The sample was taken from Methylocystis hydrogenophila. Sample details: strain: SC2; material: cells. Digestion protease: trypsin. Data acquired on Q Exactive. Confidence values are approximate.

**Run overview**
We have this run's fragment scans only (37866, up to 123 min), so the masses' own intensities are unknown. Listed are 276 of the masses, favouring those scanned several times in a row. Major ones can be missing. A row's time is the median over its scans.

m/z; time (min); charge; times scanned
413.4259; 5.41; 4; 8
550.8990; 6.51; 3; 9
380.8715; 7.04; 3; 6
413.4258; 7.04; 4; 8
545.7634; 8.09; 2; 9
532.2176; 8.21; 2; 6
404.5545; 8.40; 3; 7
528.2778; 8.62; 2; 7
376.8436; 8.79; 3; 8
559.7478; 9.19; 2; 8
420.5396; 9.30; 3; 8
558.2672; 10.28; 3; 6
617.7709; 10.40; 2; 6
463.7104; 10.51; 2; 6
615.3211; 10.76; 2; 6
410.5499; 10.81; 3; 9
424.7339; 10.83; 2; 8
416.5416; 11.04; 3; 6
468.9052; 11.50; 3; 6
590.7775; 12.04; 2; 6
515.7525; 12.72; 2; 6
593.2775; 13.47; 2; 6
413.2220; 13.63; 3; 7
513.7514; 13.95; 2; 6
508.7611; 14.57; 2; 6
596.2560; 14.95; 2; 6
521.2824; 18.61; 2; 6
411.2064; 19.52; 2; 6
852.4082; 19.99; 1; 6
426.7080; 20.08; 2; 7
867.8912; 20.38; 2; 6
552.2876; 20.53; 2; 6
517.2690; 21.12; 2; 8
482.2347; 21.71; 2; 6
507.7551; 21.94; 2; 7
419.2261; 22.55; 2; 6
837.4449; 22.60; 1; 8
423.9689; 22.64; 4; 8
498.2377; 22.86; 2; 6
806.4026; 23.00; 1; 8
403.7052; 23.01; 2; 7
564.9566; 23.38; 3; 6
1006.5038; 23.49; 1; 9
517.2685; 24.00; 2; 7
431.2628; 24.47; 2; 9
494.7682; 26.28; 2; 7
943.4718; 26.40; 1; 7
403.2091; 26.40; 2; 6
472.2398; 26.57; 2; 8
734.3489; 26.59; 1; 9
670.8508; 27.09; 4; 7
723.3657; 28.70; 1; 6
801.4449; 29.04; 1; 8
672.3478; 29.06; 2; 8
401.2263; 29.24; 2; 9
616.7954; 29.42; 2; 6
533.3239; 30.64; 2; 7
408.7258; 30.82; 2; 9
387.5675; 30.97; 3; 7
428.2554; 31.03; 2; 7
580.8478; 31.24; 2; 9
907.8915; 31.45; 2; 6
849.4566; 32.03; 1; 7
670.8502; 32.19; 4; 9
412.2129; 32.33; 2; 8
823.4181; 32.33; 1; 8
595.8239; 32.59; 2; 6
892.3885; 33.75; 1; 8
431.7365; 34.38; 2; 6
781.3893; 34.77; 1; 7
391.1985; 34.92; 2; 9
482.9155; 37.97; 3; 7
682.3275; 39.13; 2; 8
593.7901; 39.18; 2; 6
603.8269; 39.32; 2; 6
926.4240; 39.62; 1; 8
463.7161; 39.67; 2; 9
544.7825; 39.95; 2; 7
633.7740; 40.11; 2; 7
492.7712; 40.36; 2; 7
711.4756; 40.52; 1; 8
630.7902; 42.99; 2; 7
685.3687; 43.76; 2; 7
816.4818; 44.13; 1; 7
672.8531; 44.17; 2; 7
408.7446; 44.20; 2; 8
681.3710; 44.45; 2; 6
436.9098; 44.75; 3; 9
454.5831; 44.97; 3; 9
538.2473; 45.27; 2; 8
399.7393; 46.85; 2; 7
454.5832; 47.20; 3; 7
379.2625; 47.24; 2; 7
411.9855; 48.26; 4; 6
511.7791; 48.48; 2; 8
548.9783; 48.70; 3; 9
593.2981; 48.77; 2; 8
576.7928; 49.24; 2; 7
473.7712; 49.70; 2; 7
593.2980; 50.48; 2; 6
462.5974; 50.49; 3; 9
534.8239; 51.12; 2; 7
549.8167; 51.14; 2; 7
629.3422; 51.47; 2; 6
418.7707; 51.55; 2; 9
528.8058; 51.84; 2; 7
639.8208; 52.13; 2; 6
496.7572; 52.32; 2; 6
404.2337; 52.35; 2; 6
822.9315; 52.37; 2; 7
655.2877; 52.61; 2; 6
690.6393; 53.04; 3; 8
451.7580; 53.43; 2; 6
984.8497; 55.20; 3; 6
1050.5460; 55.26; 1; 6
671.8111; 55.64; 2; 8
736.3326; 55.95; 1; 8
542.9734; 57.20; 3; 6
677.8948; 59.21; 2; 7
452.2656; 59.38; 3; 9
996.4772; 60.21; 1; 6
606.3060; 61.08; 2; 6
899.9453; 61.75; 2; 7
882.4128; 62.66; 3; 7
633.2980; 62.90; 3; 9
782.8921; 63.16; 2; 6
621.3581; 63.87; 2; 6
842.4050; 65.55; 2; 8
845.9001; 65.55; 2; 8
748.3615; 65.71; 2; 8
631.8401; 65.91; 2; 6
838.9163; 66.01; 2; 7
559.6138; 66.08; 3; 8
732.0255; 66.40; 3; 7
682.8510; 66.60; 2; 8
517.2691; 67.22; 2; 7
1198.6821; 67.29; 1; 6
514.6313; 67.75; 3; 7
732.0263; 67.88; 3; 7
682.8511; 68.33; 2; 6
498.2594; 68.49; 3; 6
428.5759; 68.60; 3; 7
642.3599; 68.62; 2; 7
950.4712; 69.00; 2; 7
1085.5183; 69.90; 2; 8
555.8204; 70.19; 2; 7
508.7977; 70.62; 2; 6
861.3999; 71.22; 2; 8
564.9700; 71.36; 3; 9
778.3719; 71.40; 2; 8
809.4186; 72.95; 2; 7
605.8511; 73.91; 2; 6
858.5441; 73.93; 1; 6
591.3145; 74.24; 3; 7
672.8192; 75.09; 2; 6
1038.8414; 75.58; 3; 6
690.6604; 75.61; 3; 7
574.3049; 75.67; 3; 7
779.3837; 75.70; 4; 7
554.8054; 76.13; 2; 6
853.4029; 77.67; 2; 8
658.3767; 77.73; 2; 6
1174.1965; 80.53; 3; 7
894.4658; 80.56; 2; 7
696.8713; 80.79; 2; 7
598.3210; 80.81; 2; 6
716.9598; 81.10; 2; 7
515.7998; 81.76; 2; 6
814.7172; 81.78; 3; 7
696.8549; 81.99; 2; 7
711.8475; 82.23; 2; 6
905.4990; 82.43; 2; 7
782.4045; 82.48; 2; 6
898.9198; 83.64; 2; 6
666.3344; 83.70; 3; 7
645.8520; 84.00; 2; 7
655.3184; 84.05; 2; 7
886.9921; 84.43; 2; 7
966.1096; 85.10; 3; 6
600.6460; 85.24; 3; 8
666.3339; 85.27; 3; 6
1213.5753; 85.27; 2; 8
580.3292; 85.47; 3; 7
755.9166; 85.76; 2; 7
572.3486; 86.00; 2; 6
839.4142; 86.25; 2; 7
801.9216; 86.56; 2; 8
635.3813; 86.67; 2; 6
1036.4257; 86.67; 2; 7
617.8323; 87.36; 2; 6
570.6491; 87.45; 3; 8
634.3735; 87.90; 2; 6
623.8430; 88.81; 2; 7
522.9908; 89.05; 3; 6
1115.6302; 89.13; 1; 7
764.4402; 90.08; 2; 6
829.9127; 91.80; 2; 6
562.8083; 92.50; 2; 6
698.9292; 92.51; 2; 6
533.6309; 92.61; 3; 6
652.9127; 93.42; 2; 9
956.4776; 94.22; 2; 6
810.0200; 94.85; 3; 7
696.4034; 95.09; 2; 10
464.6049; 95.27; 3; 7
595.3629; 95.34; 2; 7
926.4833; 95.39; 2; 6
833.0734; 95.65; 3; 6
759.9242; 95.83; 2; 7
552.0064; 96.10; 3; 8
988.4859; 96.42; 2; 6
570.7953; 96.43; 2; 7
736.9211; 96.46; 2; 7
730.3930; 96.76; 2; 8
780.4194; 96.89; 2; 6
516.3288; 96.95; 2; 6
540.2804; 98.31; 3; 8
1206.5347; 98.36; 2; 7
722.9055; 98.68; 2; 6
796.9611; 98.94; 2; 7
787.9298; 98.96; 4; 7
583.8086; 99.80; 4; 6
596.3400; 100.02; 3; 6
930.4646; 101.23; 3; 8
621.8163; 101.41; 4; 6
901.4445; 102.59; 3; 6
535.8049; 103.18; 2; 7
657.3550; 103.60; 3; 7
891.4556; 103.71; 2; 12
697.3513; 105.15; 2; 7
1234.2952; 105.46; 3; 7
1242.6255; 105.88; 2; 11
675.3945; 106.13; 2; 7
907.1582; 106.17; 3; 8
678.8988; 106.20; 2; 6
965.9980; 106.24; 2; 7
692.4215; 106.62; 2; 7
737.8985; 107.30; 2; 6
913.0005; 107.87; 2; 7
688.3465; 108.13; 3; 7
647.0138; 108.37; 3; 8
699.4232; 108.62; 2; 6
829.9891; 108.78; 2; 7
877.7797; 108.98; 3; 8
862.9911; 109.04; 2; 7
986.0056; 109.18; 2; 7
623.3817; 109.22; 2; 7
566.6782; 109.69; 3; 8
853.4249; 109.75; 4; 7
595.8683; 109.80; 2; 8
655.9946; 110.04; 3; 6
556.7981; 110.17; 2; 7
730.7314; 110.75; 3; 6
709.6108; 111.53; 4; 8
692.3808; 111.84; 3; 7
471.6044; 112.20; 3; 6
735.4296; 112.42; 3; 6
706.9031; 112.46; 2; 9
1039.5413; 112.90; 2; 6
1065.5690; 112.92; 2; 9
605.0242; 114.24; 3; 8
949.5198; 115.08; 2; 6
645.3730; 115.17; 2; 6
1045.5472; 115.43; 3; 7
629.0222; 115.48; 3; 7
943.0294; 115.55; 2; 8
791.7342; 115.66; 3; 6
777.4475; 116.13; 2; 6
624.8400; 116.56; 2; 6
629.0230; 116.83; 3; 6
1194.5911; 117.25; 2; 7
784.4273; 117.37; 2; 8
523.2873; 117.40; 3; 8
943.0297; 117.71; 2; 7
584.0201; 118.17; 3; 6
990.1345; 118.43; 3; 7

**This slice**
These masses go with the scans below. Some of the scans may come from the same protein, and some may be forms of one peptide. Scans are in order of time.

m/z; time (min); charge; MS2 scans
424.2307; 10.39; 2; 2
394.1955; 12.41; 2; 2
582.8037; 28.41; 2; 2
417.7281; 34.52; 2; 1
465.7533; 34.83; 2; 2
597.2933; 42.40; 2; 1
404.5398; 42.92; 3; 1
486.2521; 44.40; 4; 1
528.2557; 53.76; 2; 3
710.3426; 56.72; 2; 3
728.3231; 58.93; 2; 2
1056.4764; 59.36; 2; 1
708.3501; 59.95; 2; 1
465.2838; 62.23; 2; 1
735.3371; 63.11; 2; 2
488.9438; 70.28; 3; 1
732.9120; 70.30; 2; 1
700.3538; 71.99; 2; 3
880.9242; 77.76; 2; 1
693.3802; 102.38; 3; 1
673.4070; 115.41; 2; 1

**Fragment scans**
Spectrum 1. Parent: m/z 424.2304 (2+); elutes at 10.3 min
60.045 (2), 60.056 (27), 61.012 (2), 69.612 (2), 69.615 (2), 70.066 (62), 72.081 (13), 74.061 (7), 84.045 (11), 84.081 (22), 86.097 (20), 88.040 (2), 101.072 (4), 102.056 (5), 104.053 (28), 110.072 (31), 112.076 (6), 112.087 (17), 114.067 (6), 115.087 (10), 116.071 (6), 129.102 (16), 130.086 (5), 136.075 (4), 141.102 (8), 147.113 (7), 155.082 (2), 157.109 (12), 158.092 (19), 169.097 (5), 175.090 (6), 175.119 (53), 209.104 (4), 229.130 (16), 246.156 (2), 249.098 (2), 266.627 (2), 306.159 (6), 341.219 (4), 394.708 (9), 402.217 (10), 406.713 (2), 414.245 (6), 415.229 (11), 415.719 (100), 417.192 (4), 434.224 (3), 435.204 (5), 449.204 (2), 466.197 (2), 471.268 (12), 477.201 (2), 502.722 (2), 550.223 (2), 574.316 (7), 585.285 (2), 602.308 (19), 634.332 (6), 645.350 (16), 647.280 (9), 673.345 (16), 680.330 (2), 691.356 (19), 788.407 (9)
Fragment ions: 175.119 = y1, 246.156 = y2, 634.332 = y6, 691.356 = y7, 414.245 = b4, 471.268 = b5, 602.308 = b6, 673.345 = b7, 157.109 = y1-H2O, 158.092 = y1-NH3, 229.130 = y2-NH3, 417.192 = y4-NH3, 585.285 = b6-NH3, 574.316 = a6, 645.350 = a7, 415.229 = parent-H2O++, 415.719 = parent-NH3++, 72.081 = V immonium, 74.061 = T immonium, 104.053 = M immonium, 112.087 = R-NH3 immonium
Shortlist:
- RGTVGMAR | 99%
Source protein: Peptidyl-prolyl cis-trans isomerase (F7D13_15625, A0ABX6EMY8, Methylocystis rosea)

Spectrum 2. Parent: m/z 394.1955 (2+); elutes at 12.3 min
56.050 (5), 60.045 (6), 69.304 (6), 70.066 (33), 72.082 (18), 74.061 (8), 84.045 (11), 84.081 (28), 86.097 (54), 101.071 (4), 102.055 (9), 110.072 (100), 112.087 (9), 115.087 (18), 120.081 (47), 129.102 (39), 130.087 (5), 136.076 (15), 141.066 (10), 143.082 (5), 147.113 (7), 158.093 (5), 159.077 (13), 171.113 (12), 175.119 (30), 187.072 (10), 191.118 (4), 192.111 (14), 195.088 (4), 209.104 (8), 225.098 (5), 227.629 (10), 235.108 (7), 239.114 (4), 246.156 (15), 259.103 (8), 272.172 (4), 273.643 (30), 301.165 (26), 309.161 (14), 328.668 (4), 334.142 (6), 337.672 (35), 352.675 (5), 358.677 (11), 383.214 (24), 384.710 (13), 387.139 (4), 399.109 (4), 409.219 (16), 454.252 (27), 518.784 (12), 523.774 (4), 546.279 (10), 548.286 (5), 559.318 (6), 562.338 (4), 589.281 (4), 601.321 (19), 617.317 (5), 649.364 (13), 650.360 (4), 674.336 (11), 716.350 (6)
Fragment ions: 175.119 = y1, 246.156 = y2, 383.214 = y3, 454.252 = y4, 227.629 = y4++, 601.321 = y5, 301.165 = y5++, 716.350 = y6, 358.677 = y6++, 187.072 = b2, 334.142 = b3, 158.093 = y1-NH3, 159.077 = a2, 110.072 = H immonium, 112.087 = R-NH3 immonium, 120.081 = F immonium
Shortlist:
- ADFAHAR | 99%
Source protein: Pentapeptide repeat-containing protein (F7D13_14755, A0ABX6EN01, Methylocystis rosea)

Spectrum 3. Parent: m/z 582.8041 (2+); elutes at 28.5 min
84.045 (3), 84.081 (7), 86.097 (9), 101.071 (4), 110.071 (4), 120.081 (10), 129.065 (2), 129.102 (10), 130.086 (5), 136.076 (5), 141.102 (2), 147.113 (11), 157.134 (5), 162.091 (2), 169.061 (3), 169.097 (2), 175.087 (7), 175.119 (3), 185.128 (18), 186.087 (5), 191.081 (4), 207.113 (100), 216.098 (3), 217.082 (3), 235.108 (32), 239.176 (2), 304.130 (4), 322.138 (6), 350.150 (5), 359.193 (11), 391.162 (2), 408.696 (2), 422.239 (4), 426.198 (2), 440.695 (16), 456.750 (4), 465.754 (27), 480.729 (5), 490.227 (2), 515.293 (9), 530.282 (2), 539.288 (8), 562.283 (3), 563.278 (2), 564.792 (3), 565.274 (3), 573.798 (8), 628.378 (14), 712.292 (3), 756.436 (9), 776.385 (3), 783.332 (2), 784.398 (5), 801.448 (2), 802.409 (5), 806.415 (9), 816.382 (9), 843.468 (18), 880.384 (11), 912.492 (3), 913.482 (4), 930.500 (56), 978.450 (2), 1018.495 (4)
Fragment ions: 147.113 = y1, 359.193 = y3, 515.293 = y4, 628.378 = y5, 756.436 = y6, 843.468 = y7, 422.239 = y7++, 930.500 = y8, 465.754 = y8++, 539.288 = y9++, 235.108 = b2, 322.138 = b3, 806.415 = b7, 1018.495 = b9, 129.102 = y1-H2O, 130.086 = y1-NH3, 912.492 = y8-H2O, 913.482 = y8-NH3, 456.750 = y8-H2O++, 530.282 = y9-H2O++, 304.130 = b3-H2O, 391.162 = b4-H2O, 207.113 = a2, 573.798 = parent-H2O++, 216.098 = internal SQ, 84.045 = Q-NH3 immonium, 84.081 = K-NH3 immonium, 86.097 = L/I immonium, 101.071 = Q immonium, 120.081 = F immonium
Shortlist:
- SFSSQLRPDK | 99%
Source protein: YkgJ family cysteine cluster protein (F7D13_14645, A0ABX6EK64, Methylocystis rosea)

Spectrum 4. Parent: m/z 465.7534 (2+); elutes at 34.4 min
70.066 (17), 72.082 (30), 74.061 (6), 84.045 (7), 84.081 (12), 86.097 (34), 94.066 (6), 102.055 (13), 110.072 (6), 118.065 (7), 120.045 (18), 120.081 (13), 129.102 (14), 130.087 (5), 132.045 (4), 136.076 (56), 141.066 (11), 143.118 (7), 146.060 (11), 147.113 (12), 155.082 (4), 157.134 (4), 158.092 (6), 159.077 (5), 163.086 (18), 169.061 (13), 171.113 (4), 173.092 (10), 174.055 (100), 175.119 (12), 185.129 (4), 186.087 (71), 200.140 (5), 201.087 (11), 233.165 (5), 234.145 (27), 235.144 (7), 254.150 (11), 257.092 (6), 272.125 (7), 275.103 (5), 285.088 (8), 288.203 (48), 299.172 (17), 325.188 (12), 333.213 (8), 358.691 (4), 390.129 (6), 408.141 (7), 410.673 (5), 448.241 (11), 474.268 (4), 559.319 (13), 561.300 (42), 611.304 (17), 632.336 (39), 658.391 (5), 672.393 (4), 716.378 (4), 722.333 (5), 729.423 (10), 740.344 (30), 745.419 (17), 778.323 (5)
Fragment ions: 175.119 = y1, 288.203 = y2, 474.268 = y4, 561.300 = y5, 632.336 = y6, 745.419 = y7, 186.087 = b2, 299.172 = b3, 169.061 = b2-NH3, 158.092 = a2, 86.097 = L/I immonium
Shortlist:
- ANLASADLR | 95%
Source protein: Pentapeptide repeat-containing protein (F7D13_14755, A0ABX6EN01, Methylocystis rosea)

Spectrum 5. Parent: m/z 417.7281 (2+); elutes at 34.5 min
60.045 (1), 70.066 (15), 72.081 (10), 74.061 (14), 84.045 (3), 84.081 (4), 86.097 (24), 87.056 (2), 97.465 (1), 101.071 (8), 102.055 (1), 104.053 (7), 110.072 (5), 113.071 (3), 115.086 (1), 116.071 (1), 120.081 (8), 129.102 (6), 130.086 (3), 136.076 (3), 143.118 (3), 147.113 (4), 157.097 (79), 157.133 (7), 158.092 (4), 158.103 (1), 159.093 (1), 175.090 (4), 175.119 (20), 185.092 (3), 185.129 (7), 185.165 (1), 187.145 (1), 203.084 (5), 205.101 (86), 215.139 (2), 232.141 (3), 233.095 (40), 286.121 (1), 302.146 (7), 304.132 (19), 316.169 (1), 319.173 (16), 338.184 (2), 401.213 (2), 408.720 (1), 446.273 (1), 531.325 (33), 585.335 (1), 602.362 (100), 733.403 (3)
Fragment ions: 175.119 = y1, 232.141 = y2, 319.173 = y3, 531.325 = y5, 602.362 = y6, 733.403 = y7, 233.095 = b2, 304.132 = b3, 158.092 = y1-NH3, 302.146 = y3-NH3, 401.213 = y4-NH3, 585.335 = y6-NH3, 286.121 = b3-H2O, 74.061 = a1, 205.101 = a2, 408.720 = parent-H2O++, 157.133 = internal AL-CO, 175.090 = internal MA-CO, 185.129 = internal AL, 203.084 = internal MA, 316.169 = internal MAL, 60.045 = S immonium, 72.081 = V immonium, 86.097 = L/I immonium, 104.053 = M immonium
Shortlist:
- TMALVSGR | 99%
Source protein: Periplasmic protein-like protein (F7D13_14030, A0ABX6ENS5, Methylocystis rosea)

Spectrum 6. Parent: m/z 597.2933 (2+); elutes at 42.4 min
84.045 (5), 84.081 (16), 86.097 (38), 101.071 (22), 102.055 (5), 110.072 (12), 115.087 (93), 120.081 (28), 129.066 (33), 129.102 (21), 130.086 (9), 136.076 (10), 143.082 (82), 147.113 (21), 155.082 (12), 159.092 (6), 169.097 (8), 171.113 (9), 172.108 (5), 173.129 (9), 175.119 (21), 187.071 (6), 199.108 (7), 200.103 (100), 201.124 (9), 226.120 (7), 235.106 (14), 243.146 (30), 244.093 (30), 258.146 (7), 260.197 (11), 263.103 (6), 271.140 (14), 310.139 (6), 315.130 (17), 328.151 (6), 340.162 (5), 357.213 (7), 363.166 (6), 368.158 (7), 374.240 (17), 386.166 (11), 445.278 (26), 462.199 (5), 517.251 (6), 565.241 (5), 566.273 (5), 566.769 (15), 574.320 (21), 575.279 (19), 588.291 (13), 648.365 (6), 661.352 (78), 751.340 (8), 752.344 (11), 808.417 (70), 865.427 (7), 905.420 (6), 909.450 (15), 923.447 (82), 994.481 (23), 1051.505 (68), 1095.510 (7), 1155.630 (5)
Fragment ions: 147.113 = y1, 260.197 = y2, 374.240 = y3, 445.278 = y4, 574.320 = y5, 661.352 = y6, 808.417 = y7, 923.447 = y8, 994.481 = y9, 1051.505 = y10, 143.082 = b2, 200.103 = b3, 271.140 = b4, 386.166 = b5, 129.102 = y1-H2O, 130.086 = y1-NH3, 357.213 = y3-NH3, 517.251 = y10-H2O++, 368.158 = b5-H2O, 115.087 = a2, 172.108 = a3, 243.146 = a4, 588.291 = parent-H2O++, 101.071 = internal AG-CO, 129.066 = internal AG, 187.071 = internal AD, 235.106 = internal FS, 244.093 = internal GAD, 263.103 = internal DF, 315.130 = internal EAN, 84.045 = E-H2O immonium, 84.081 = K-NH3 immonium, 86.097 = L/I immonium, 102.055 = E immonium, 120.081 = F immonium
Shortlist:
- AAGADFSEANLK | 99%
Source protein: Pentapeptide repeat-containing protein (F7D13_14755, A0ABX6EN01, Methylocystis rosea)

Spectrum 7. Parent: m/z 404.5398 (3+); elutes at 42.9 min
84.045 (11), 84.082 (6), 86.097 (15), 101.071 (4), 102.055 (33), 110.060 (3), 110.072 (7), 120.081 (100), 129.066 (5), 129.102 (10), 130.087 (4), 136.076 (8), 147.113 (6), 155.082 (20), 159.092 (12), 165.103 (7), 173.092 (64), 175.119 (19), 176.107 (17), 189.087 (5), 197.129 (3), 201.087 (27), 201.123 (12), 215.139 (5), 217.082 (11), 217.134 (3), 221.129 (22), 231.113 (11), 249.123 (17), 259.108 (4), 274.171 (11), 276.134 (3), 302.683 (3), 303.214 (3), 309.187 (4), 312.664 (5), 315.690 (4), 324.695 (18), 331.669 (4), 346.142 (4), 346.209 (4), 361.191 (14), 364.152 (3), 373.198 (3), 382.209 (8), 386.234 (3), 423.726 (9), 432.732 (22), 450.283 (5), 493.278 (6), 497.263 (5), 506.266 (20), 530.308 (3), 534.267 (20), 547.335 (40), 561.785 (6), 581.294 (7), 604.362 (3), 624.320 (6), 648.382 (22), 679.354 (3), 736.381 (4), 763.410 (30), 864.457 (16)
Fragment ions: 175.119 = y1, 303.214 = y2, 450.283 = y3, 547.335 = y4, 274.171 = y4++, 648.382 = y5, 324.695 = y5++, 763.410 = y6, 382.209 = y6++, 864.457 = y7, 432.732 = y7++, 506.266 = y8++, 201.087 = b2, 217.134 = y3-NH3++, 530.308 = y4-NH3, 315.690 = y5-H2O++, 423.726 = y7-H2O++, 497.263 = y8-H2O++, 561.785 = y9-H2O++, 173.092 = a2, 189.087 = internal TD-CO, 217.082 = internal TD, 221.129 = internal FT-CO, 231.113 = internal FT-H2O, 249.123 = internal FT, 346.142 = internal FTD-H2O, 364.152 = internal FTD, 84.045 = E-H2O immonium, 84.082 = K-NH3 immonium, 102.055 = E immonium, 120.081 = F immonium
Shortlist:
- AEFTDTPFKR | 99%
Source protein: Peptidyl-prolyl cis-trans isomerase (F7D13_15625, A0ABX6EMY8, Methylocystis rosea)

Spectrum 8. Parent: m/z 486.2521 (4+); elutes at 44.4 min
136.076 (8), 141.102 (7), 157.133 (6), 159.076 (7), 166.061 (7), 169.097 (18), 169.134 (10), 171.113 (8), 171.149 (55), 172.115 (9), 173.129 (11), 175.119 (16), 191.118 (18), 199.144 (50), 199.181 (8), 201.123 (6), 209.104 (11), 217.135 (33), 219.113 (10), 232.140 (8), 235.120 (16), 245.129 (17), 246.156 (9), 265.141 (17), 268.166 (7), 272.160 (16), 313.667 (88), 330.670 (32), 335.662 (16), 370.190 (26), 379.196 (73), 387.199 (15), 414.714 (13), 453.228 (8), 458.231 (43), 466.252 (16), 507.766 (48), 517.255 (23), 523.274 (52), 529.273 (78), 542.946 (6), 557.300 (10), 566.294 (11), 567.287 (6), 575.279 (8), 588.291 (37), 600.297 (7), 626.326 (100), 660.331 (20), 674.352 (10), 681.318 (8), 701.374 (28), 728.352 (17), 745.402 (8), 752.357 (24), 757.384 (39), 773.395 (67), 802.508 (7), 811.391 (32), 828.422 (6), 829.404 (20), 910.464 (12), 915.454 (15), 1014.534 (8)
Fragment ions: 175.119 = y1, 232.140 = y2, 466.252 = y4, 523.274 = y5, 660.331 = y6, 330.670 = y6++, 757.384 = y7, 379.196 = y7++, 828.422 = y8, 414.714 = y8++, 915.454 = y9, 458.231 = y9++, 507.766 = y10++, 557.300 = y11++, 542.946 = y16+++, 245.129 = b2, 453.228 = b4, 600.297 = b5, 728.352 = b7, 829.404 = b8, 811.391 = b8-H2O, 910.464 = b9-H2O, 217.135 = a2, 272.160 = internal ATV
Shortlist:
- MLAHFGATVVSAPHGPHGR | 99%
Source protein: 3-phosphoshikimate 1-carboxyvinyltransferase (aroA, A0ABX6EFB3, Methylocystis rosea)

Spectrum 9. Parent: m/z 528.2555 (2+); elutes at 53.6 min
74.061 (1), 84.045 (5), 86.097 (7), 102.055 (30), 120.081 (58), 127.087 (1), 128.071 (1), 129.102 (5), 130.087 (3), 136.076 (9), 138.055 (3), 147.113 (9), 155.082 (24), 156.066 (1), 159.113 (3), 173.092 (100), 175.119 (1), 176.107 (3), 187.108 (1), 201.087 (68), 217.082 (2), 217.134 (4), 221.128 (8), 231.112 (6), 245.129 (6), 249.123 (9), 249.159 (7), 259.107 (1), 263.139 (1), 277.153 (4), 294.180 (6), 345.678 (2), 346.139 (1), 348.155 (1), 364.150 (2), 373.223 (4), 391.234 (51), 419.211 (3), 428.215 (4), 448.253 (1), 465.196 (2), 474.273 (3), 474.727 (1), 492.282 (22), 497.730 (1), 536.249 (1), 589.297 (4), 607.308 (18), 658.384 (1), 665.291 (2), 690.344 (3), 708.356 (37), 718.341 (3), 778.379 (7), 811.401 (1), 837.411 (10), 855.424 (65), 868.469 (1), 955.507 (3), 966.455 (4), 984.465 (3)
Against scan 7, this peptide measures about 156.10 Da lighter. Shared peaks include scan 7's b2. Moved by the same mass: that scan's y2 to 147.113 (y1 here), y3 to 294.180 (y2 here), y4 to 391.234 (y3 here), y5 to 492.282 (y4 here), y6 to 607.308 (y5 here).
Fragment ions: 147.113 = y1, 294.180 = y2, 391.234 = y3, 492.282 = y4, 607.308 = y5, 708.356 = y6, 855.424 = y7, 428.215 = y7++, 984.465 = y8, 201.087 = b2, 348.155 = b3, 129.102 = y1-H2O, 130.087 = y1-NH3, 277.153 = y2-NH3, 373.223 = y3-H2O, 474.273 = y4-H2O, 589.297 = y5-H2O, 690.344 = y6-H2O, 345.678 = y6-H2O++, 837.411 = y7-H2O, 419.211 = y7-H2O++, 966.455 = y8-H2O, 173.092 = a2, 217.082 = internal TD, 217.134 = internal PF-CO, 221.128 = internal FT-CO, 231.112 = internal FT-H2O, 245.129 = internal PF, 249.123 = internal FT, 346.139 = internal FTD-H2O, 364.150 = internal FTD, 465.196 = internal FTDT, 74.061 = T immonium, 84.045 = E-H2O immonium, 102.055 = E immonium, 120.081 = F immonium
Shortlist:
- AEFTDTPFK | 99%
Source protein: Peptidyl-prolyl cis-trans isomerase (F7D13_15625, A0ABX6EMY8, Methylocystis rosea)

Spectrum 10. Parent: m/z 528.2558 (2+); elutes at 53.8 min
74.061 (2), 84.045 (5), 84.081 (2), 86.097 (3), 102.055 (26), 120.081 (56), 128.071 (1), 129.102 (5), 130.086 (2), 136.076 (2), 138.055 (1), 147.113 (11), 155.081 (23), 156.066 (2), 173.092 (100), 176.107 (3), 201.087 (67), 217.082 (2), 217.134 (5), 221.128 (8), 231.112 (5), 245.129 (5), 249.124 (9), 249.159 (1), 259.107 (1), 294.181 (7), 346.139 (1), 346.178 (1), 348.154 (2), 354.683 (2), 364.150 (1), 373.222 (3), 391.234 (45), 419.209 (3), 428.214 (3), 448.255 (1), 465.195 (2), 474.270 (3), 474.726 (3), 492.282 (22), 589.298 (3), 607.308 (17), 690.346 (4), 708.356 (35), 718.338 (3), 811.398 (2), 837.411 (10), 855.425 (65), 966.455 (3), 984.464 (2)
The same precursor as scan 9 and at about the same time. The peaks in common include that scan's y2, y3, y4, y5, y6, y7, y7++ and y8.
Fragment ions: 147.113 = y1, 294.181 = y2, 391.234 = y3, 492.282 = y4, 607.308 = y5, 708.356 = y6, 354.683 = y6++, 855.425 = y7, 428.214 = y7++, 984.464 = y8, 201.087 = b2, 348.154 = b3, 129.102 = y1-H2O, 130.086 = y1-NH3, 373.222 = y3-H2O, 474.270 = y4-H2O, 589.298 = y5-H2O, 690.346 = y6-H2O, 837.411 = y7-H2O, 419.209 = y7-H2O++, 966.455 = y8-H2O, 173.092 = a2, 217.082 = internal TD, 217.134 = internal PF-CO, 221.128 = internal FT-CO, 231.112 = internal FT-H2O, 245.129 = internal PF, 249.124 = internal FT, 346.139 = internal FTD-H2O, 346.178 = internal TPF, 364.150 = internal FTD, 465.195 = internal FTDT, 74.061 = T immonium, 84.045 = E-H2O immonium, 84.081 = K-NH3 immonium, 102.055 = E immonium, 120.081 = F immonium
Shortlist:
- AEFTDTPFK | 99%
Source protein: Peptidyl-prolyl cis-trans isomerase (F7D13_15625, A0ABX6EMY8, Methylocystis rosea)

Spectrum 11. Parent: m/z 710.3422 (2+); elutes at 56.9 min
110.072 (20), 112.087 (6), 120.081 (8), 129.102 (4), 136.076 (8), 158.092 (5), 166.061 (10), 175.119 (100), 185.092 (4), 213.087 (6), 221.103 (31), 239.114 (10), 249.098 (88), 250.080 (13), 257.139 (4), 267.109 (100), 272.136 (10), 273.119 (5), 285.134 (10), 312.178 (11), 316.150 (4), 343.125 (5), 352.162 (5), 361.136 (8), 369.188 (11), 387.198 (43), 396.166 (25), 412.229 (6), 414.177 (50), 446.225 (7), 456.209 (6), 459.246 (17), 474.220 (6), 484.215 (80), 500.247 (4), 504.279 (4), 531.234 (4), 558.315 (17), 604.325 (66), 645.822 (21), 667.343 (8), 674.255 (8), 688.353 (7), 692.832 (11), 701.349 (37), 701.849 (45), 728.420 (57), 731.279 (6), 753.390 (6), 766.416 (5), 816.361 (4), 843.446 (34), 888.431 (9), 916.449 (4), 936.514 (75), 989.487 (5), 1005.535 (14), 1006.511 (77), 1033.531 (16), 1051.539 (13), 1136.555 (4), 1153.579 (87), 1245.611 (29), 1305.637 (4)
Fragment ions: 175.119 = y1, 312.178 = y2, 459.246 = y3, 558.315 = y4, 728.420 = y6, 843.446 = y7, 1006.511 = y8, 1153.579 = y9, 645.822 = y10++, 267.109 = b2, 414.177 = b3, 158.092 = y1-NH3, 989.487 = y8-NH3, 1136.555 = y9-NH3, 249.098 = b2-H2O, 396.166 = b3-H2O, 674.255 = b5-H2O, 731.279 = b6-H2O, 239.114 = a2, 257.139 = internal HF-CO, 285.134 = internal HF, 110.072 = H immonium, 112.087 = R-NH3 immonium, 120.081 = F immonium, 136.076 = Y immonium
Shortlist:
- EHFYDGIVFHR | 99%
Source protein: Peptidyl-prolyl cis-trans isomerase (F7D13_15625, A0ABX6EMY8, Methylocystis rosea)

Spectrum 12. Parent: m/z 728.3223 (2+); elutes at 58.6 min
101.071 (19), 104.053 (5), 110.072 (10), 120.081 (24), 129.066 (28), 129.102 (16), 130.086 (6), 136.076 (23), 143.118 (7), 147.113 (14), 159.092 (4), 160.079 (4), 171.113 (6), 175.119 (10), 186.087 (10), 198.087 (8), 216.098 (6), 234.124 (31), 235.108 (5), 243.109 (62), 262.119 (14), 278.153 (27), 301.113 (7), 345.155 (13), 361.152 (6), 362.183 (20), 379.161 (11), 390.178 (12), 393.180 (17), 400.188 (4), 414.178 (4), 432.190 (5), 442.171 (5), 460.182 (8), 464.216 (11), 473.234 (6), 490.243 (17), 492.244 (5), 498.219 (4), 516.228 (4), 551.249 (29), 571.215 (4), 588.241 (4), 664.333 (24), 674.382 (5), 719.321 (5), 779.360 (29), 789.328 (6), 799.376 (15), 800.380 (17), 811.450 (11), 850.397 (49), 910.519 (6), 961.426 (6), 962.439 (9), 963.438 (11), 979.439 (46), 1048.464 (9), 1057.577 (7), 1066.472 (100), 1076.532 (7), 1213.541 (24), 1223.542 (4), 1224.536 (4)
Fragment ions: 147.113 = y1, 278.153 = y2, 393.180 = y3, 464.216 = y4, 551.249 = y5, 664.333 = y6, 779.360 = y7, 850.397 = y8, 979.439 = y9, 1066.472 = y10, 1213.541 = y11, 129.066 = b2, 243.109 = b3, 390.178 = b4, 129.102 = y1-H2O, 130.086 = y1-NH3, 961.426 = y9-H2O, 1048.464 = y10-H2O, 460.182 = b5-NH3, 588.241 = b6-H2O, 101.071 = a2, 362.183 = a4, 719.321 = parent-H2O++, 186.087 = internal AN, 234.124 = internal NF-CO, 235.108 = internal FS, 262.119 = internal NF, 104.053 = M immonium, 120.081 = F immonium
Shortlist:
- GANFSEADLSADMK | 99%
Source protein: Pentapeptide repeat-containing protein (F7D13_14755, A0ABX6EN01, Methylocystis rosea)
Probably co-isolated: NTYIYPPDPSMR [z=2] - 175.119 = y1, 216.098 = b2, 379.161 = b3, 490.243 = y4, 492.244 = b4, 799.376 = y7, 962.439 = y8

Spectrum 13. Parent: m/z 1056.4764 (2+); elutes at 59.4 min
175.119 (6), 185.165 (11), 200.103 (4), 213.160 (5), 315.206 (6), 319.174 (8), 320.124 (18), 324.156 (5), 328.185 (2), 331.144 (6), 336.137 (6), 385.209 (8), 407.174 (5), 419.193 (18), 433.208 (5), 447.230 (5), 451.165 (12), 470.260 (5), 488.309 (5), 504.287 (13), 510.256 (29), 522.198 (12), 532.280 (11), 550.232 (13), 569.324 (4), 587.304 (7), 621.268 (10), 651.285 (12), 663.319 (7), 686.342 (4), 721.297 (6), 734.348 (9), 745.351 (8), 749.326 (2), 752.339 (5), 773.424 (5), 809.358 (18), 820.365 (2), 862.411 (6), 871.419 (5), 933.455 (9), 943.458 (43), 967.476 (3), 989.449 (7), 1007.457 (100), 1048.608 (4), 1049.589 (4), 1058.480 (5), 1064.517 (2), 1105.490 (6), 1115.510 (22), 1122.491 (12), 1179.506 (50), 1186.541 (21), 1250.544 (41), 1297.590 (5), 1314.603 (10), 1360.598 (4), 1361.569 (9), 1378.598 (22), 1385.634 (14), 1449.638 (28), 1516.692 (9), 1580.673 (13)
Fragment ions: 175.119 = y1, 319.174 = y3, 447.230 = y4, 651.285 = y6, 752.339 = y7, 809.358 = y8, 1007.457 = y10, 1122.491 = y11, 1179.506 = y12, 1250.544 = y13, 1378.598 = y14, 1449.638 = y15, 1580.673 = y16, 213.160 = b2, 328.185 = b3, 385.209 = b4, 532.280 = b5, 663.319 = b6, 734.348 = b7, 862.411 = b8, 933.455 = b9, 1105.490 = b11, 1360.598 = b14, 943.458 = y10-CH4SO, 989.449 = y10-H2O, 1058.480 = y11-CH4SO, 1115.510 = y12-CH4SO, 1186.541 = y13-CH4SO, 1314.603 = y14-CH4SO, 1361.569 = y14-NH3, 1385.634 = y15-CH4SO, 185.165 = a2, 200.103 = internal AQ, 320.124 = internal DGF, 331.144 = internal MAQ, 336.137 = internal GFM, 407.174 = internal GFMA, 433.208 = internal IDGF, 451.165 = internal DGFM
Shortlist:
- VIDGFMAQAGDPTGTGM[Oxidation]QGSR | 99%
Source protein: Peptidyl-prolyl cis-trans isomerase (F7D13_15625, A0ABX6EMY8, Methylocystis rosea)

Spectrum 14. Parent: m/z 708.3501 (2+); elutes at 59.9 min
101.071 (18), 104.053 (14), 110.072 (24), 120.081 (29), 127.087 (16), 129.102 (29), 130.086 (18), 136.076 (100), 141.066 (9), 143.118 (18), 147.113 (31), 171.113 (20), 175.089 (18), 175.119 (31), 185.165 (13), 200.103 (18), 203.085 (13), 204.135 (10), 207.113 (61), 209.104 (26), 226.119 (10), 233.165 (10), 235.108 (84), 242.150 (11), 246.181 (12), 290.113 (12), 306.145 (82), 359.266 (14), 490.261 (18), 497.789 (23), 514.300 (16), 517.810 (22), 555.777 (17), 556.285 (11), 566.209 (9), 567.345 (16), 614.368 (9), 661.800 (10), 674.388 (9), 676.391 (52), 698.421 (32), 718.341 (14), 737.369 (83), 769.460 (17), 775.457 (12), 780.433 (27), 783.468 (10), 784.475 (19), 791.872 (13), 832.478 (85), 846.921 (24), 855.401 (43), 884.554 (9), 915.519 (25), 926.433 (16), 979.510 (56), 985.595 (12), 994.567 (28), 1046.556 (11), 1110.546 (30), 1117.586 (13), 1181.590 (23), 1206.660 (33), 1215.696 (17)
Fragment ions: 147.113 = y1, 246.181 = y2, 359.266 = y3, 676.391 = y6, 775.457 = y7, 832.478 = y8, 979.510 = y9, 490.261 = y9++, 1110.546 = y10, 555.777 = y10++, 1181.590 = y11, 235.108 = b2, 306.145 = b3, 129.102 = y1-H2O, 130.086 = y1-NH3, 915.519 = y9-CH4SO, 1046.556 = y10-CH4SO, 1117.586 = y11-CH4SO, 566.209 = b5-H2O, 207.113 = a2, 175.089 = internal AM-CO, 203.085 = internal AM, 104.053 = M immonium, 136.076 = Y immonium
Shortlist:
- YAAMM[Oxidation]GVSTELVK | 99%
Source protein: Periplasmic protein-like protein (F7D13_14030, A0ABX6ENS5, Methylocystis rosea)

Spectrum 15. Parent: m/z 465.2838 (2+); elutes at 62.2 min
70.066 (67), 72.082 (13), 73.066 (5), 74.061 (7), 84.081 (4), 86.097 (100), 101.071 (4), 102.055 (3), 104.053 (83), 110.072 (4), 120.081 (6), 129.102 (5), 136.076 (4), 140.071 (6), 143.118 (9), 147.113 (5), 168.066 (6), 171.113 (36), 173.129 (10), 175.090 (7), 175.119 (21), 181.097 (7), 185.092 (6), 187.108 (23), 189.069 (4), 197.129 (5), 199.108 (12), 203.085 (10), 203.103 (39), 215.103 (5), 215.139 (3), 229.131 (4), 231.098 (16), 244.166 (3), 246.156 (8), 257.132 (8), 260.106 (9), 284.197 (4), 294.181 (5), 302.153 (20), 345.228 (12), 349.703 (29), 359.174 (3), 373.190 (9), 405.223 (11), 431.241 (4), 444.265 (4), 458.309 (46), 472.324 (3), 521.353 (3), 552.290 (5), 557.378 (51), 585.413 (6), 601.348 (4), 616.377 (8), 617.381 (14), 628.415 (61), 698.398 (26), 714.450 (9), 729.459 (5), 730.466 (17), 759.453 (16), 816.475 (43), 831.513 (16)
Fragment ions: 175.119 = y1, 246.156 = y2, 345.228 = y3, 458.309 = y4, 557.378 = y5, 628.415 = y6, 759.453 = y7, 816.475 = y8, 171.113 = b2, 302.153 = b3, 373.190 = b4, 229.131 = y2-NH3, 143.118 = a2, 175.090 = internal MA-CO, 189.069 = internal GM, 203.085 = internal MA, 260.106 = internal GMA, 284.197 = internal AVI, 359.174 = internal GMAV, 72.082 = V immonium, 86.097 = L/I immonium, 104.053 = M immonium
Shortlist:
- LGMAVIVAR | 99%
Source protein: Periplasmic protein-like protein (F7D13_14030, A0ABX6ENS5, Methylocystis rosea)

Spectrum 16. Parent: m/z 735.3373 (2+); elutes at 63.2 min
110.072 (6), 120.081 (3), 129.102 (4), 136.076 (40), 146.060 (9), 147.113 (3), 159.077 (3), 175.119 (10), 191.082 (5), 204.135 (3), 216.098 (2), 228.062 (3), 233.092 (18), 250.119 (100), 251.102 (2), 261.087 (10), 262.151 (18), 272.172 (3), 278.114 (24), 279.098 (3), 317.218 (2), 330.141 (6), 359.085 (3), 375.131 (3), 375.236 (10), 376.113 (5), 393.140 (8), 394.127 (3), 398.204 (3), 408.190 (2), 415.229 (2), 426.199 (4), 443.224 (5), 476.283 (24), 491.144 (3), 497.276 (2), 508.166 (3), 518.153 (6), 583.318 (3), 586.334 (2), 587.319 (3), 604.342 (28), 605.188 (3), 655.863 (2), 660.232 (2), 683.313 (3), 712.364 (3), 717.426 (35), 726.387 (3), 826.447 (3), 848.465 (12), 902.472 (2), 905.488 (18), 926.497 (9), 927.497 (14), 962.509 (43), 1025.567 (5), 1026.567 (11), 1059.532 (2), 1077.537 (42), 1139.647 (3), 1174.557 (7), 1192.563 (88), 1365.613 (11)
Fragment ions: 175.119 = y1, 262.151 = y2, 375.236 = y3, 476.283 = y4, 604.342 = y5, 717.426 = y6, 848.465 = y7, 905.488 = y8, 962.509 = y9, 1077.537 = y10, 1192.563 = y11, 278.114 = b2, 393.140 = b3, 508.166 = b4, 586.334 = y5-H2O, 587.319 = y5-NH3, 1059.532 = y10-H2O, 1174.557 = y11-H2O, 261.087 = b2-NH3, 375.131 = b3-H2O, 376.113 = b3-NH3, 491.144 = b4-NH3, 605.188 = b6-NH3, 250.119 = a2, 251.102 = internal YD-CO, 279.098 = internal YD, 394.127 = internal YDD, 136.076 = Y immonium
Shortlist:
- NYDDGGMLQTLSR | 99%
Source protein: Periplasmic protein-like protein (F7D13_14030, A0ABX6ENS5, Methylocystis rosea)

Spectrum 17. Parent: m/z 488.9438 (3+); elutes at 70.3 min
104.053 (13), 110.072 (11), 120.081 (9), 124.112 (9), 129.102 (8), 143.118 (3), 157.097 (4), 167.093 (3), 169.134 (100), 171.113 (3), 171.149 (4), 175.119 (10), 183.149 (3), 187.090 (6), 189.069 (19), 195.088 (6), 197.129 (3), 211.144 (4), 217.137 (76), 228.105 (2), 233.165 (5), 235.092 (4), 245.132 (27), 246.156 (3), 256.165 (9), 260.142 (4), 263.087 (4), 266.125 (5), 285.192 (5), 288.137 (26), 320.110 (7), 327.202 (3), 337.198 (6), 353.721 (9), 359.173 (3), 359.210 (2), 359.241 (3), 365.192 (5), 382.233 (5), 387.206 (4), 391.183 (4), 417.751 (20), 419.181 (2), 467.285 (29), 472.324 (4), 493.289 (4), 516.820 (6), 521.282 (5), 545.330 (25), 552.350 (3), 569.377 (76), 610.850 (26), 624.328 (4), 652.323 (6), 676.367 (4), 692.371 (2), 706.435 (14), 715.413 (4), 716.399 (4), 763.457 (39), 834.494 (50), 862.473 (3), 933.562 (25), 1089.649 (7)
Fragment ions: 175.119 = y1, 246.156 = y2, 359.241 = y3, 472.324 = y4, 569.377 = y5, 285.192 = y5++, 706.435 = y6, 353.721 = y6++, 763.457 = y7, 382.233 = y7++, 834.494 = y8, 417.751 = y8++, 933.562 = y9, 467.285 = y9++, 516.820 = y10++, 1089.649 = y11, 545.330 = y11++, 610.850 = y12++, 676.367 = y13++, 245.132 = b2, 552.350 = y5-NH3, 217.137 = a2, 129.102 = internal GV-CO, 143.118 = internal VA-CO, 157.097 = internal GV, 167.093 = internal GH-CO, 171.113 = internal VA, 183.149 = internal PI-CO, 189.069 = internal MG, 195.088 = internal GH, 211.144 = internal PI, 235.092 = internal MM-CO, 256.165 = internal GVV, 263.087 = internal MM, 266.125 = internal AGH, 288.137 = internal MGV, 320.110 = internal MMG, 327.202 = internal GVVA, 365.192 = internal VAGH, 387.206 = internal MGVV, 419.181 = internal MMGV, 104.053 = M immonium, 110.072 = H immonium
Shortlist:
- LMMGVVAGHPILAR | 99%
Source protein: 3-phosphoshikimate 1-carboxyvinyltransferase (aroA, A0ABX6EFB3, Methylocystis rosea)

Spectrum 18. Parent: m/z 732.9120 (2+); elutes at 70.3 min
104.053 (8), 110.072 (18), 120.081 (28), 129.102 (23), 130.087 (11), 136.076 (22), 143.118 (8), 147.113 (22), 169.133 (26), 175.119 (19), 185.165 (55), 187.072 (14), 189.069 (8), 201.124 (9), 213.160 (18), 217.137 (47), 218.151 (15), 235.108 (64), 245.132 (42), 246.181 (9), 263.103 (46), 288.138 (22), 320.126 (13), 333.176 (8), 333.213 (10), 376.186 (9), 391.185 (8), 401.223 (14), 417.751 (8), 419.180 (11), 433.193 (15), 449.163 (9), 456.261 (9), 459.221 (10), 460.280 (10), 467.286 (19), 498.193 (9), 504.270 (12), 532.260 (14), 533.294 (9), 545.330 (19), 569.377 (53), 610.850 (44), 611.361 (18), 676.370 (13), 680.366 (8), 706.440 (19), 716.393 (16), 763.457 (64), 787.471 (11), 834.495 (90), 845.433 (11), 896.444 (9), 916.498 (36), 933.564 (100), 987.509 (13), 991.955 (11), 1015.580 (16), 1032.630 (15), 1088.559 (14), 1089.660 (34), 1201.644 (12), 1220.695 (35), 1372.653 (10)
Same neutral mass as scan 17, at another charge and at about the same time. Shared peaks include that scan's y8, y8++, y9, y9++, y11, y11++, y12++ and y13++.
Fragment ions: 175.119 = y1, 569.377 = y5, 706.440 = y6, 763.457 = y7, 834.495 = y8, 417.751 = y8++, 933.564 = y9, 467.286 = y9++, 1032.630 = y10, 1089.660 = y11, 545.330 = y11++, 1220.695 = y12, 610.850 = y12++, 676.370 = y13++, 245.132 = b2, 433.193 = b4, 532.260 = b5, 896.444 = b9, 217.137 = a2, 504.270 = a5, 189.069 = internal MG, 288.138 = internal MGV, 419.180 = internal MMGV, 104.053 = M immonium, 110.072 = H immonium
Shortlist:
- LMMGVVAGHPILAR | 99%
Source protein: 3-phosphoshikimate 1-carboxyvinyltransferase (aroA, A0ABX6EFB3, Methylocystis rosea)
Probably co-isolated: DFGEVENLQVSVK [z=2] - 147.113 = y1, 246.181 = y2, 263.103 = b2, 320.126 = b3, 333.213 = y3, 449.163 = b4, 787.471 = y7, 1015.580 = y9, 1201.644 = y11

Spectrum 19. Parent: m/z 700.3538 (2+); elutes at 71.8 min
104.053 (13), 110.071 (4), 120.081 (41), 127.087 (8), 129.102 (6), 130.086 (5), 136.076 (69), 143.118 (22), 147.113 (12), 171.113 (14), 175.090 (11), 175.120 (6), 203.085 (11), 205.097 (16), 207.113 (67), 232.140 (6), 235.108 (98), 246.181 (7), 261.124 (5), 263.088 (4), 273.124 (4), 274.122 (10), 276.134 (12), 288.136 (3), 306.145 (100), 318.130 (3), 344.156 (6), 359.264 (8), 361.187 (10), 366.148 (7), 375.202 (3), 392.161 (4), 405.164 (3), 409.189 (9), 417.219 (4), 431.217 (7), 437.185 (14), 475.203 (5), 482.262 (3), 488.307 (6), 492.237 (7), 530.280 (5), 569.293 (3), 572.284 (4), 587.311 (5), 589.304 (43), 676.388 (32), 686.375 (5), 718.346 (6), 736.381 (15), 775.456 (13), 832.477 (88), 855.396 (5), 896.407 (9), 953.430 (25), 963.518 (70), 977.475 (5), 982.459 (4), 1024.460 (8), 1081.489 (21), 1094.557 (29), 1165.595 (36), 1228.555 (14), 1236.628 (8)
Against scan 14, this peptide measures about 15.99 Da lighter. The peaks in common include scan 14's b2, b3, y1, y2, y3, y6, y7 and y8. Moved by the same mass, divided by the ion's charge: scan 14's y9 to 963.518, y9++ to 482.262, y10 to 1094.557, y11 to 1165.595.
Fragment ions: 147.113 = y1, 246.181 = y2, 359.264 = y3, 488.307 = y4, 676.388 = y6, 775.456 = y7, 832.477 = y8, 963.518 = y9, 482.262 = y9++, 1094.557 = y10, 1165.595 = y11, 1236.628 = y12, 235.108 = b2, 306.145 = b3, 437.185 = b4, 129.102 = y1-H2O, 130.086 = y1-NH3, 288.136 = b3-H2O, 207.113 = a2, 409.189 = a4, 175.090 = internal AM-CO, 203.085 = internal AM, 263.088 = internal MM, 274.122 = internal AAM, 318.130 = internal STE, 405.164 = internal AAMM, 104.053 = M immonium, 136.076 = Y immonium
Shortlist:
- YAAMMGVSTELVK | 99%
Source protein: Periplasmic protein-like protein (F7D13_14030, A0ABX6ENS5, Methylocystis rosea)

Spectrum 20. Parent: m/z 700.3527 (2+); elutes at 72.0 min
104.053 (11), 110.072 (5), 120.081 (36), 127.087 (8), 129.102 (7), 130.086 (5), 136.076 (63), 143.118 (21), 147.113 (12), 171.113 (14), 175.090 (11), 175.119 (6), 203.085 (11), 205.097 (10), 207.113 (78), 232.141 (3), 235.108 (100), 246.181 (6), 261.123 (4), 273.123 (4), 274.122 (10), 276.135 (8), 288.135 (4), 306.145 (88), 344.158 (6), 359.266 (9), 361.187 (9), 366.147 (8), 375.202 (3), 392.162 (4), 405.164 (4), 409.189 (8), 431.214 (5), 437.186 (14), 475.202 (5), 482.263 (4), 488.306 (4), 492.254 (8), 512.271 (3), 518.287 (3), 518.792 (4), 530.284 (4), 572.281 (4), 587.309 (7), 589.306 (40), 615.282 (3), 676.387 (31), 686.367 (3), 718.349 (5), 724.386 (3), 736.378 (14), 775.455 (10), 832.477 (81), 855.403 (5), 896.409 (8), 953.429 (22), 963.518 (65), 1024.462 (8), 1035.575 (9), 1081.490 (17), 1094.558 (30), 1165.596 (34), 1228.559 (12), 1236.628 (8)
Same precursor as scan 19 and at about the same time. The peaks in common include scan 19's y6, y7, y8, y9, y9++, y10, y11 and y12.
Fragment ions: 147.113 = y1, 246.181 = y2, 359.266 = y3, 488.306 = y4, 676.387 = y6, 775.455 = y7, 832.477 = y8, 963.518 = y9, 482.263 = y9++, 1094.558 = y10, 1165.596 = y11, 1236.628 = y12, 235.108 = b2, 306.145 = b3, 437.186 = b4, 129.102 = y1-H2O, 130.086 = y1-NH3, 288.135 = b3-H2O, 207.113 = a2, 409.189 = a4, 175.090 = internal AM-CO, 203.085 = internal AM, 274.122 = internal AAM, 405.164 = internal AAMM, 431.214 = internal STEL, 104.053 = M immonium, 136.076 = Y immonium
Shortlist:
- YAAMMGVSTELVK | 99%
Source protein: Periplasmic protein-like protein (F7D13_14030, A0ABX6ENS5, Methylocystis rosea)

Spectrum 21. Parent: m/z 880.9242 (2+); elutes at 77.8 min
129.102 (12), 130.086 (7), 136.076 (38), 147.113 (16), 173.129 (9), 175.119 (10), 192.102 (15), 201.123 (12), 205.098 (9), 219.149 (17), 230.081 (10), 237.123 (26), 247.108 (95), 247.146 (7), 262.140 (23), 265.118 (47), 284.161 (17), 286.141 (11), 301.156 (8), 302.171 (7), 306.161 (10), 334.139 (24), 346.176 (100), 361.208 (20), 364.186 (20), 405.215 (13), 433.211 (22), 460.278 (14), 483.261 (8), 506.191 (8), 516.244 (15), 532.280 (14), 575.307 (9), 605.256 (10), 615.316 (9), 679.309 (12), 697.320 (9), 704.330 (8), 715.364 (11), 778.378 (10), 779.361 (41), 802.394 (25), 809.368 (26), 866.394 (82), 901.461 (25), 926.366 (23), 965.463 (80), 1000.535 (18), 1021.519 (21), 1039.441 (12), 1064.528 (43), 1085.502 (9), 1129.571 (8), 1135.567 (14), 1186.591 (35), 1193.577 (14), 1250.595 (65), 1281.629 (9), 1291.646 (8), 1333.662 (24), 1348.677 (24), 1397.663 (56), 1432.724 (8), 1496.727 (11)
Fragment ions: 147.113 = y1, 262.140 = y2, 361.208 = y3, 460.278 = y4, 575.307 = y5, 779.361 = y7, 866.394 = y8, 965.463 = y9, 1064.528 = y10, 1193.577 = y11, 1250.595 = y12, 1397.663 = y13, 1496.727 = y14, 265.118 = b2, 364.186 = b3, 697.320 = b6, 129.102 = y1-H2O, 130.086 = y1-NH3, 704.330 = y6-H2O, 715.364 = y7-CH4SO, 802.394 = y8-CH4SO, 901.461 = y9-CH4SO, 1000.535 = y10-CH4SO, 1129.571 = y11-CH4SO, 1186.591 = y12-CH4SO, 1333.662 = y13-CH4SO, 1432.724 = y14-CH4SO, 247.108 = b2-H2O, 346.176 = b3-H2O, 679.309 = b6-H2O, 778.378 = b7-H2O, 237.123 = a2, 173.129 = internal TV-CO, 201.123 = internal TV, 205.098 = internal FG, 219.149 = internal VF-CO, 247.146 = internal VF, 286.141 = internal GEV, 334.139 = internal FGE, 405.215 = internal TVFG, 433.211 = internal VFGE, 136.076 = Y immonium
Shortlist:
- YTVFGEVVSGM[Oxidation]DVVDK | 99%
Source protein: Peptidyl-prolyl cis-trans isomerase (F7D13_15625, A0ABX6EMY8, Methylocystis rosea)

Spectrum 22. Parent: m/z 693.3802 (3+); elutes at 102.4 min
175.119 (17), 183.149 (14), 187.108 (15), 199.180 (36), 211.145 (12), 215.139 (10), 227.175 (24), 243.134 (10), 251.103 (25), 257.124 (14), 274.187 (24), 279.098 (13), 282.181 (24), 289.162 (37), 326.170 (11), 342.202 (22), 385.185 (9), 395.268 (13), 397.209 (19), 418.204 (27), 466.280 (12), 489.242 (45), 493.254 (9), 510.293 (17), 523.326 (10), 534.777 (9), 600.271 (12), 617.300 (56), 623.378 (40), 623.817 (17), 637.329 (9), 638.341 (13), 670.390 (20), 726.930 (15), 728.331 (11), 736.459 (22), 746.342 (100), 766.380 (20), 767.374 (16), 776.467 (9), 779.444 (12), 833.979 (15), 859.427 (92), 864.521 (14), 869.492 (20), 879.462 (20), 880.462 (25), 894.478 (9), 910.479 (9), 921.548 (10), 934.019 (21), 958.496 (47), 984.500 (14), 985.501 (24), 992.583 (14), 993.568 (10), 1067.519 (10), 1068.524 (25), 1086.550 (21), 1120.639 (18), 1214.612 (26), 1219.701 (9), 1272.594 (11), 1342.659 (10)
Fragment ions: 175.119 = y1, 289.162 = y3, 418.204 = y4, 489.242 = y5, 617.300 = y6, 746.342 = y7, 859.427 = y8, 958.496 = y9, 1086.550 = y10, 1214.612 = y12, 1342.659 = y13, 227.175 = b2, 342.202 = b3, 623.378 = b6, 736.459 = b7, 864.521 = b8, 921.548 = b9, 992.583 = b10, 1120.639 = b11, 1219.701 = b12, 600.271 = y6-NH3, 728.331 = y7-H2O, 534.777 = y10-H2O++, 199.180 = a2, 183.149 = internal PL-CO, 211.145 = internal PL, 215.139 = internal LE-CO, 243.134 = internal LE, 257.124 = internal QGA, 282.181 = internal PLA, 326.170 = internal LDP, 385.185 = internal QGAQ, 395.268 = internal PLAL, 397.209 = internal DPLA, 523.326 = internal PLALQ
Shortlist:
- ILDPLALQGAQVLEQAEGGR | 99%
Source protein: 3-phosphoshikimate 1-carboxyvinyltransferase (aroA, A0ABX6EFB3, Methylocystis rosea)

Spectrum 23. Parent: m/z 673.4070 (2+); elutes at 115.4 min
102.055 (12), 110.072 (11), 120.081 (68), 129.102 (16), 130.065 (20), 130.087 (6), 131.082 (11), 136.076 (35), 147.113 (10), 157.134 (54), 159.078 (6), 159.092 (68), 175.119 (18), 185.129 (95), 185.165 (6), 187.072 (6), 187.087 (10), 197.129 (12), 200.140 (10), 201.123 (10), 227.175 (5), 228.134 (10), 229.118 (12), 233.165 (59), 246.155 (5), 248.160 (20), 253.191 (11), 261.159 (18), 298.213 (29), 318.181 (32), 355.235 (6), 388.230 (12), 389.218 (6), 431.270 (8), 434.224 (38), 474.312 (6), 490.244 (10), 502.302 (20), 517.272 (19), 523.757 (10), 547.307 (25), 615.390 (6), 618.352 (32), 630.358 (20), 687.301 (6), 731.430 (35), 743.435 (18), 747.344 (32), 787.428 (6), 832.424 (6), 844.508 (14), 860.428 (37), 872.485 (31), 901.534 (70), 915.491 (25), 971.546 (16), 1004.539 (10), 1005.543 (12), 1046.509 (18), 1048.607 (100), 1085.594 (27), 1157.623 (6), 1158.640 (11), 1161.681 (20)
Fragment ions: 147.113 = y1, 248.160 = y2, 434.224 = y4, 547.307 = y5, 618.352 = y6, 731.430 = y7, 844.508 = y8, 901.534 = y9, 1048.607 = y10, 1161.681 = y11, 185.129 = b2, 298.213 = b3, 502.302 = b5, 615.390 = b6, 129.102 = y1-H2O, 130.087 = y1-NH3, 157.134 = a2, 159.078 = internal GE-CO, 187.072 = internal GE, 227.175 = internal LI, 233.165 = internal IF-CO, 261.159 = internal IF, 318.181 = internal IFG, 355.235 = internal GLLA, 102.055 = E immonium, 120.081 = F immonium
Shortlist:
- ALIFGLLAIGETK | 99%
Source protein: 3-phosphoshikimate 1-carboxyvinyltransferase (aroA, A0ABX6EFB3, Methylocystis rosea)

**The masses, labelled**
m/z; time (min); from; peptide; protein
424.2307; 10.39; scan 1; RGTVGMAR; Peptidyl-prolyl cis-trans isomerase (A0ABX6EMY8)
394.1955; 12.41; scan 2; ADFAHAR; Pentapeptide repeat-containing protein (A0ABX6EN01)
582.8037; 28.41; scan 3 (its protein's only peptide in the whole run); SFSSQLRPDK; YkgJ family cysteine cluster protein (A0ABX6EK64) (rests on one peptide)
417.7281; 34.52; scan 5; TMALVSGR; Periplasmic protein-like protein (A0ABX6ENS5)
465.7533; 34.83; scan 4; ANLASADLR; Pentapeptide repeat-containing protein (A0ABX6EN01)
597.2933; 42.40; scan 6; AAGADFSEANLK; Pentapeptide repeat-containing protein (A0ABX6EN01)
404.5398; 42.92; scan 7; AEFTDTPFKR; Peptidyl-prolyl cis-trans isomerase (A0ABX6EMY8)
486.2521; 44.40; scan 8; MLAHFGATVVSAPHGPHGR; aroA
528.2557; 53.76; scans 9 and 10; AEFTDTPFK; Peptidyl-prolyl cis-trans isomerase (A0ABX6EMY8)
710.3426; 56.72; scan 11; EHFYDGIVFHR; Peptidyl-prolyl cis-trans isomerase (A0ABX6EMY8)
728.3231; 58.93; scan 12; GANFSEADLSADMK; Pentapeptide repeat-containing protein (A0ABX6EN01)
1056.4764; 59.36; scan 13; VIDGFMAQAGDPTGTGM[Oxidation]QGSR; Peptidyl-prolyl cis-trans isomerase (A0ABX6EMY8)
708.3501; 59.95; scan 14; YAAMM[Oxidation]GVSTELVK; Periplasmic protein-like protein (A0ABX6ENS5)
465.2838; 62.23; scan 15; LGMAVIVAR; Periplasmic protein-like protein (A0ABX6ENS5)
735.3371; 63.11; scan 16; NYDDGGMLQTLSR; Periplasmic protein-like protein (A0ABX6ENS5)
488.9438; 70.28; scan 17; LMMGVVAGHPILAR; aroA
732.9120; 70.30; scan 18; LMMGVVAGHPILAR; aroA
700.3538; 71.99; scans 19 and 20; YAAMMGVSTELVK; Periplasmic protein-like protein (A0ABX6ENS5)
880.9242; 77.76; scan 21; YTVFGEVVSGM[Oxidation]DVVDK; Peptidyl-prolyl cis-trans isomerase (A0ABX6EMY8)
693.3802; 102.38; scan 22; ILDPLALQGAQVLEQAEGGR; aroA
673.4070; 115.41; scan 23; ALIFGLLAIGETK; aroA

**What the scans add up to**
- Scans 1, 7, 9, 10, 11, 13 and 21: 6 peptides of Peptidyl-prolyl cis-trans isomerase (F7D13_15625, A0ABX6EMY8, Methylocystis rosea). These scans cover residues 61-92, 98-114 and 140-155 of its 183 residues.
- Scans 2, 4, 6 and 12: 4 peptides of Pentapeptide repeat-containing protein (F7D13_14755, A0ABX6EN01, Methylocystis rosea). These scans cover residues 132-138, 150-163, 187-195 and 199-210 of its 259 residues.
- Scans 5, 14, 15, 16, 19 and 20: 4 peptides of Periplasmic protein-like protein (F7D13_14030, A0ABX6ENS5, Methylocystis rosea). These scans cover residues 99-107, 115-122 and 169-194 of its 222 residues.
- Scans 8, 17, 18, 22 and 23: 4 peptides of 3-phosphoshikimate 1-carboxyvinyltransferase (aroA, A0ABX6EFB3, Methylocystis rosea). These scans cover residues 38-50, 110-123, 138-157 and 212-230 of its 448 residues.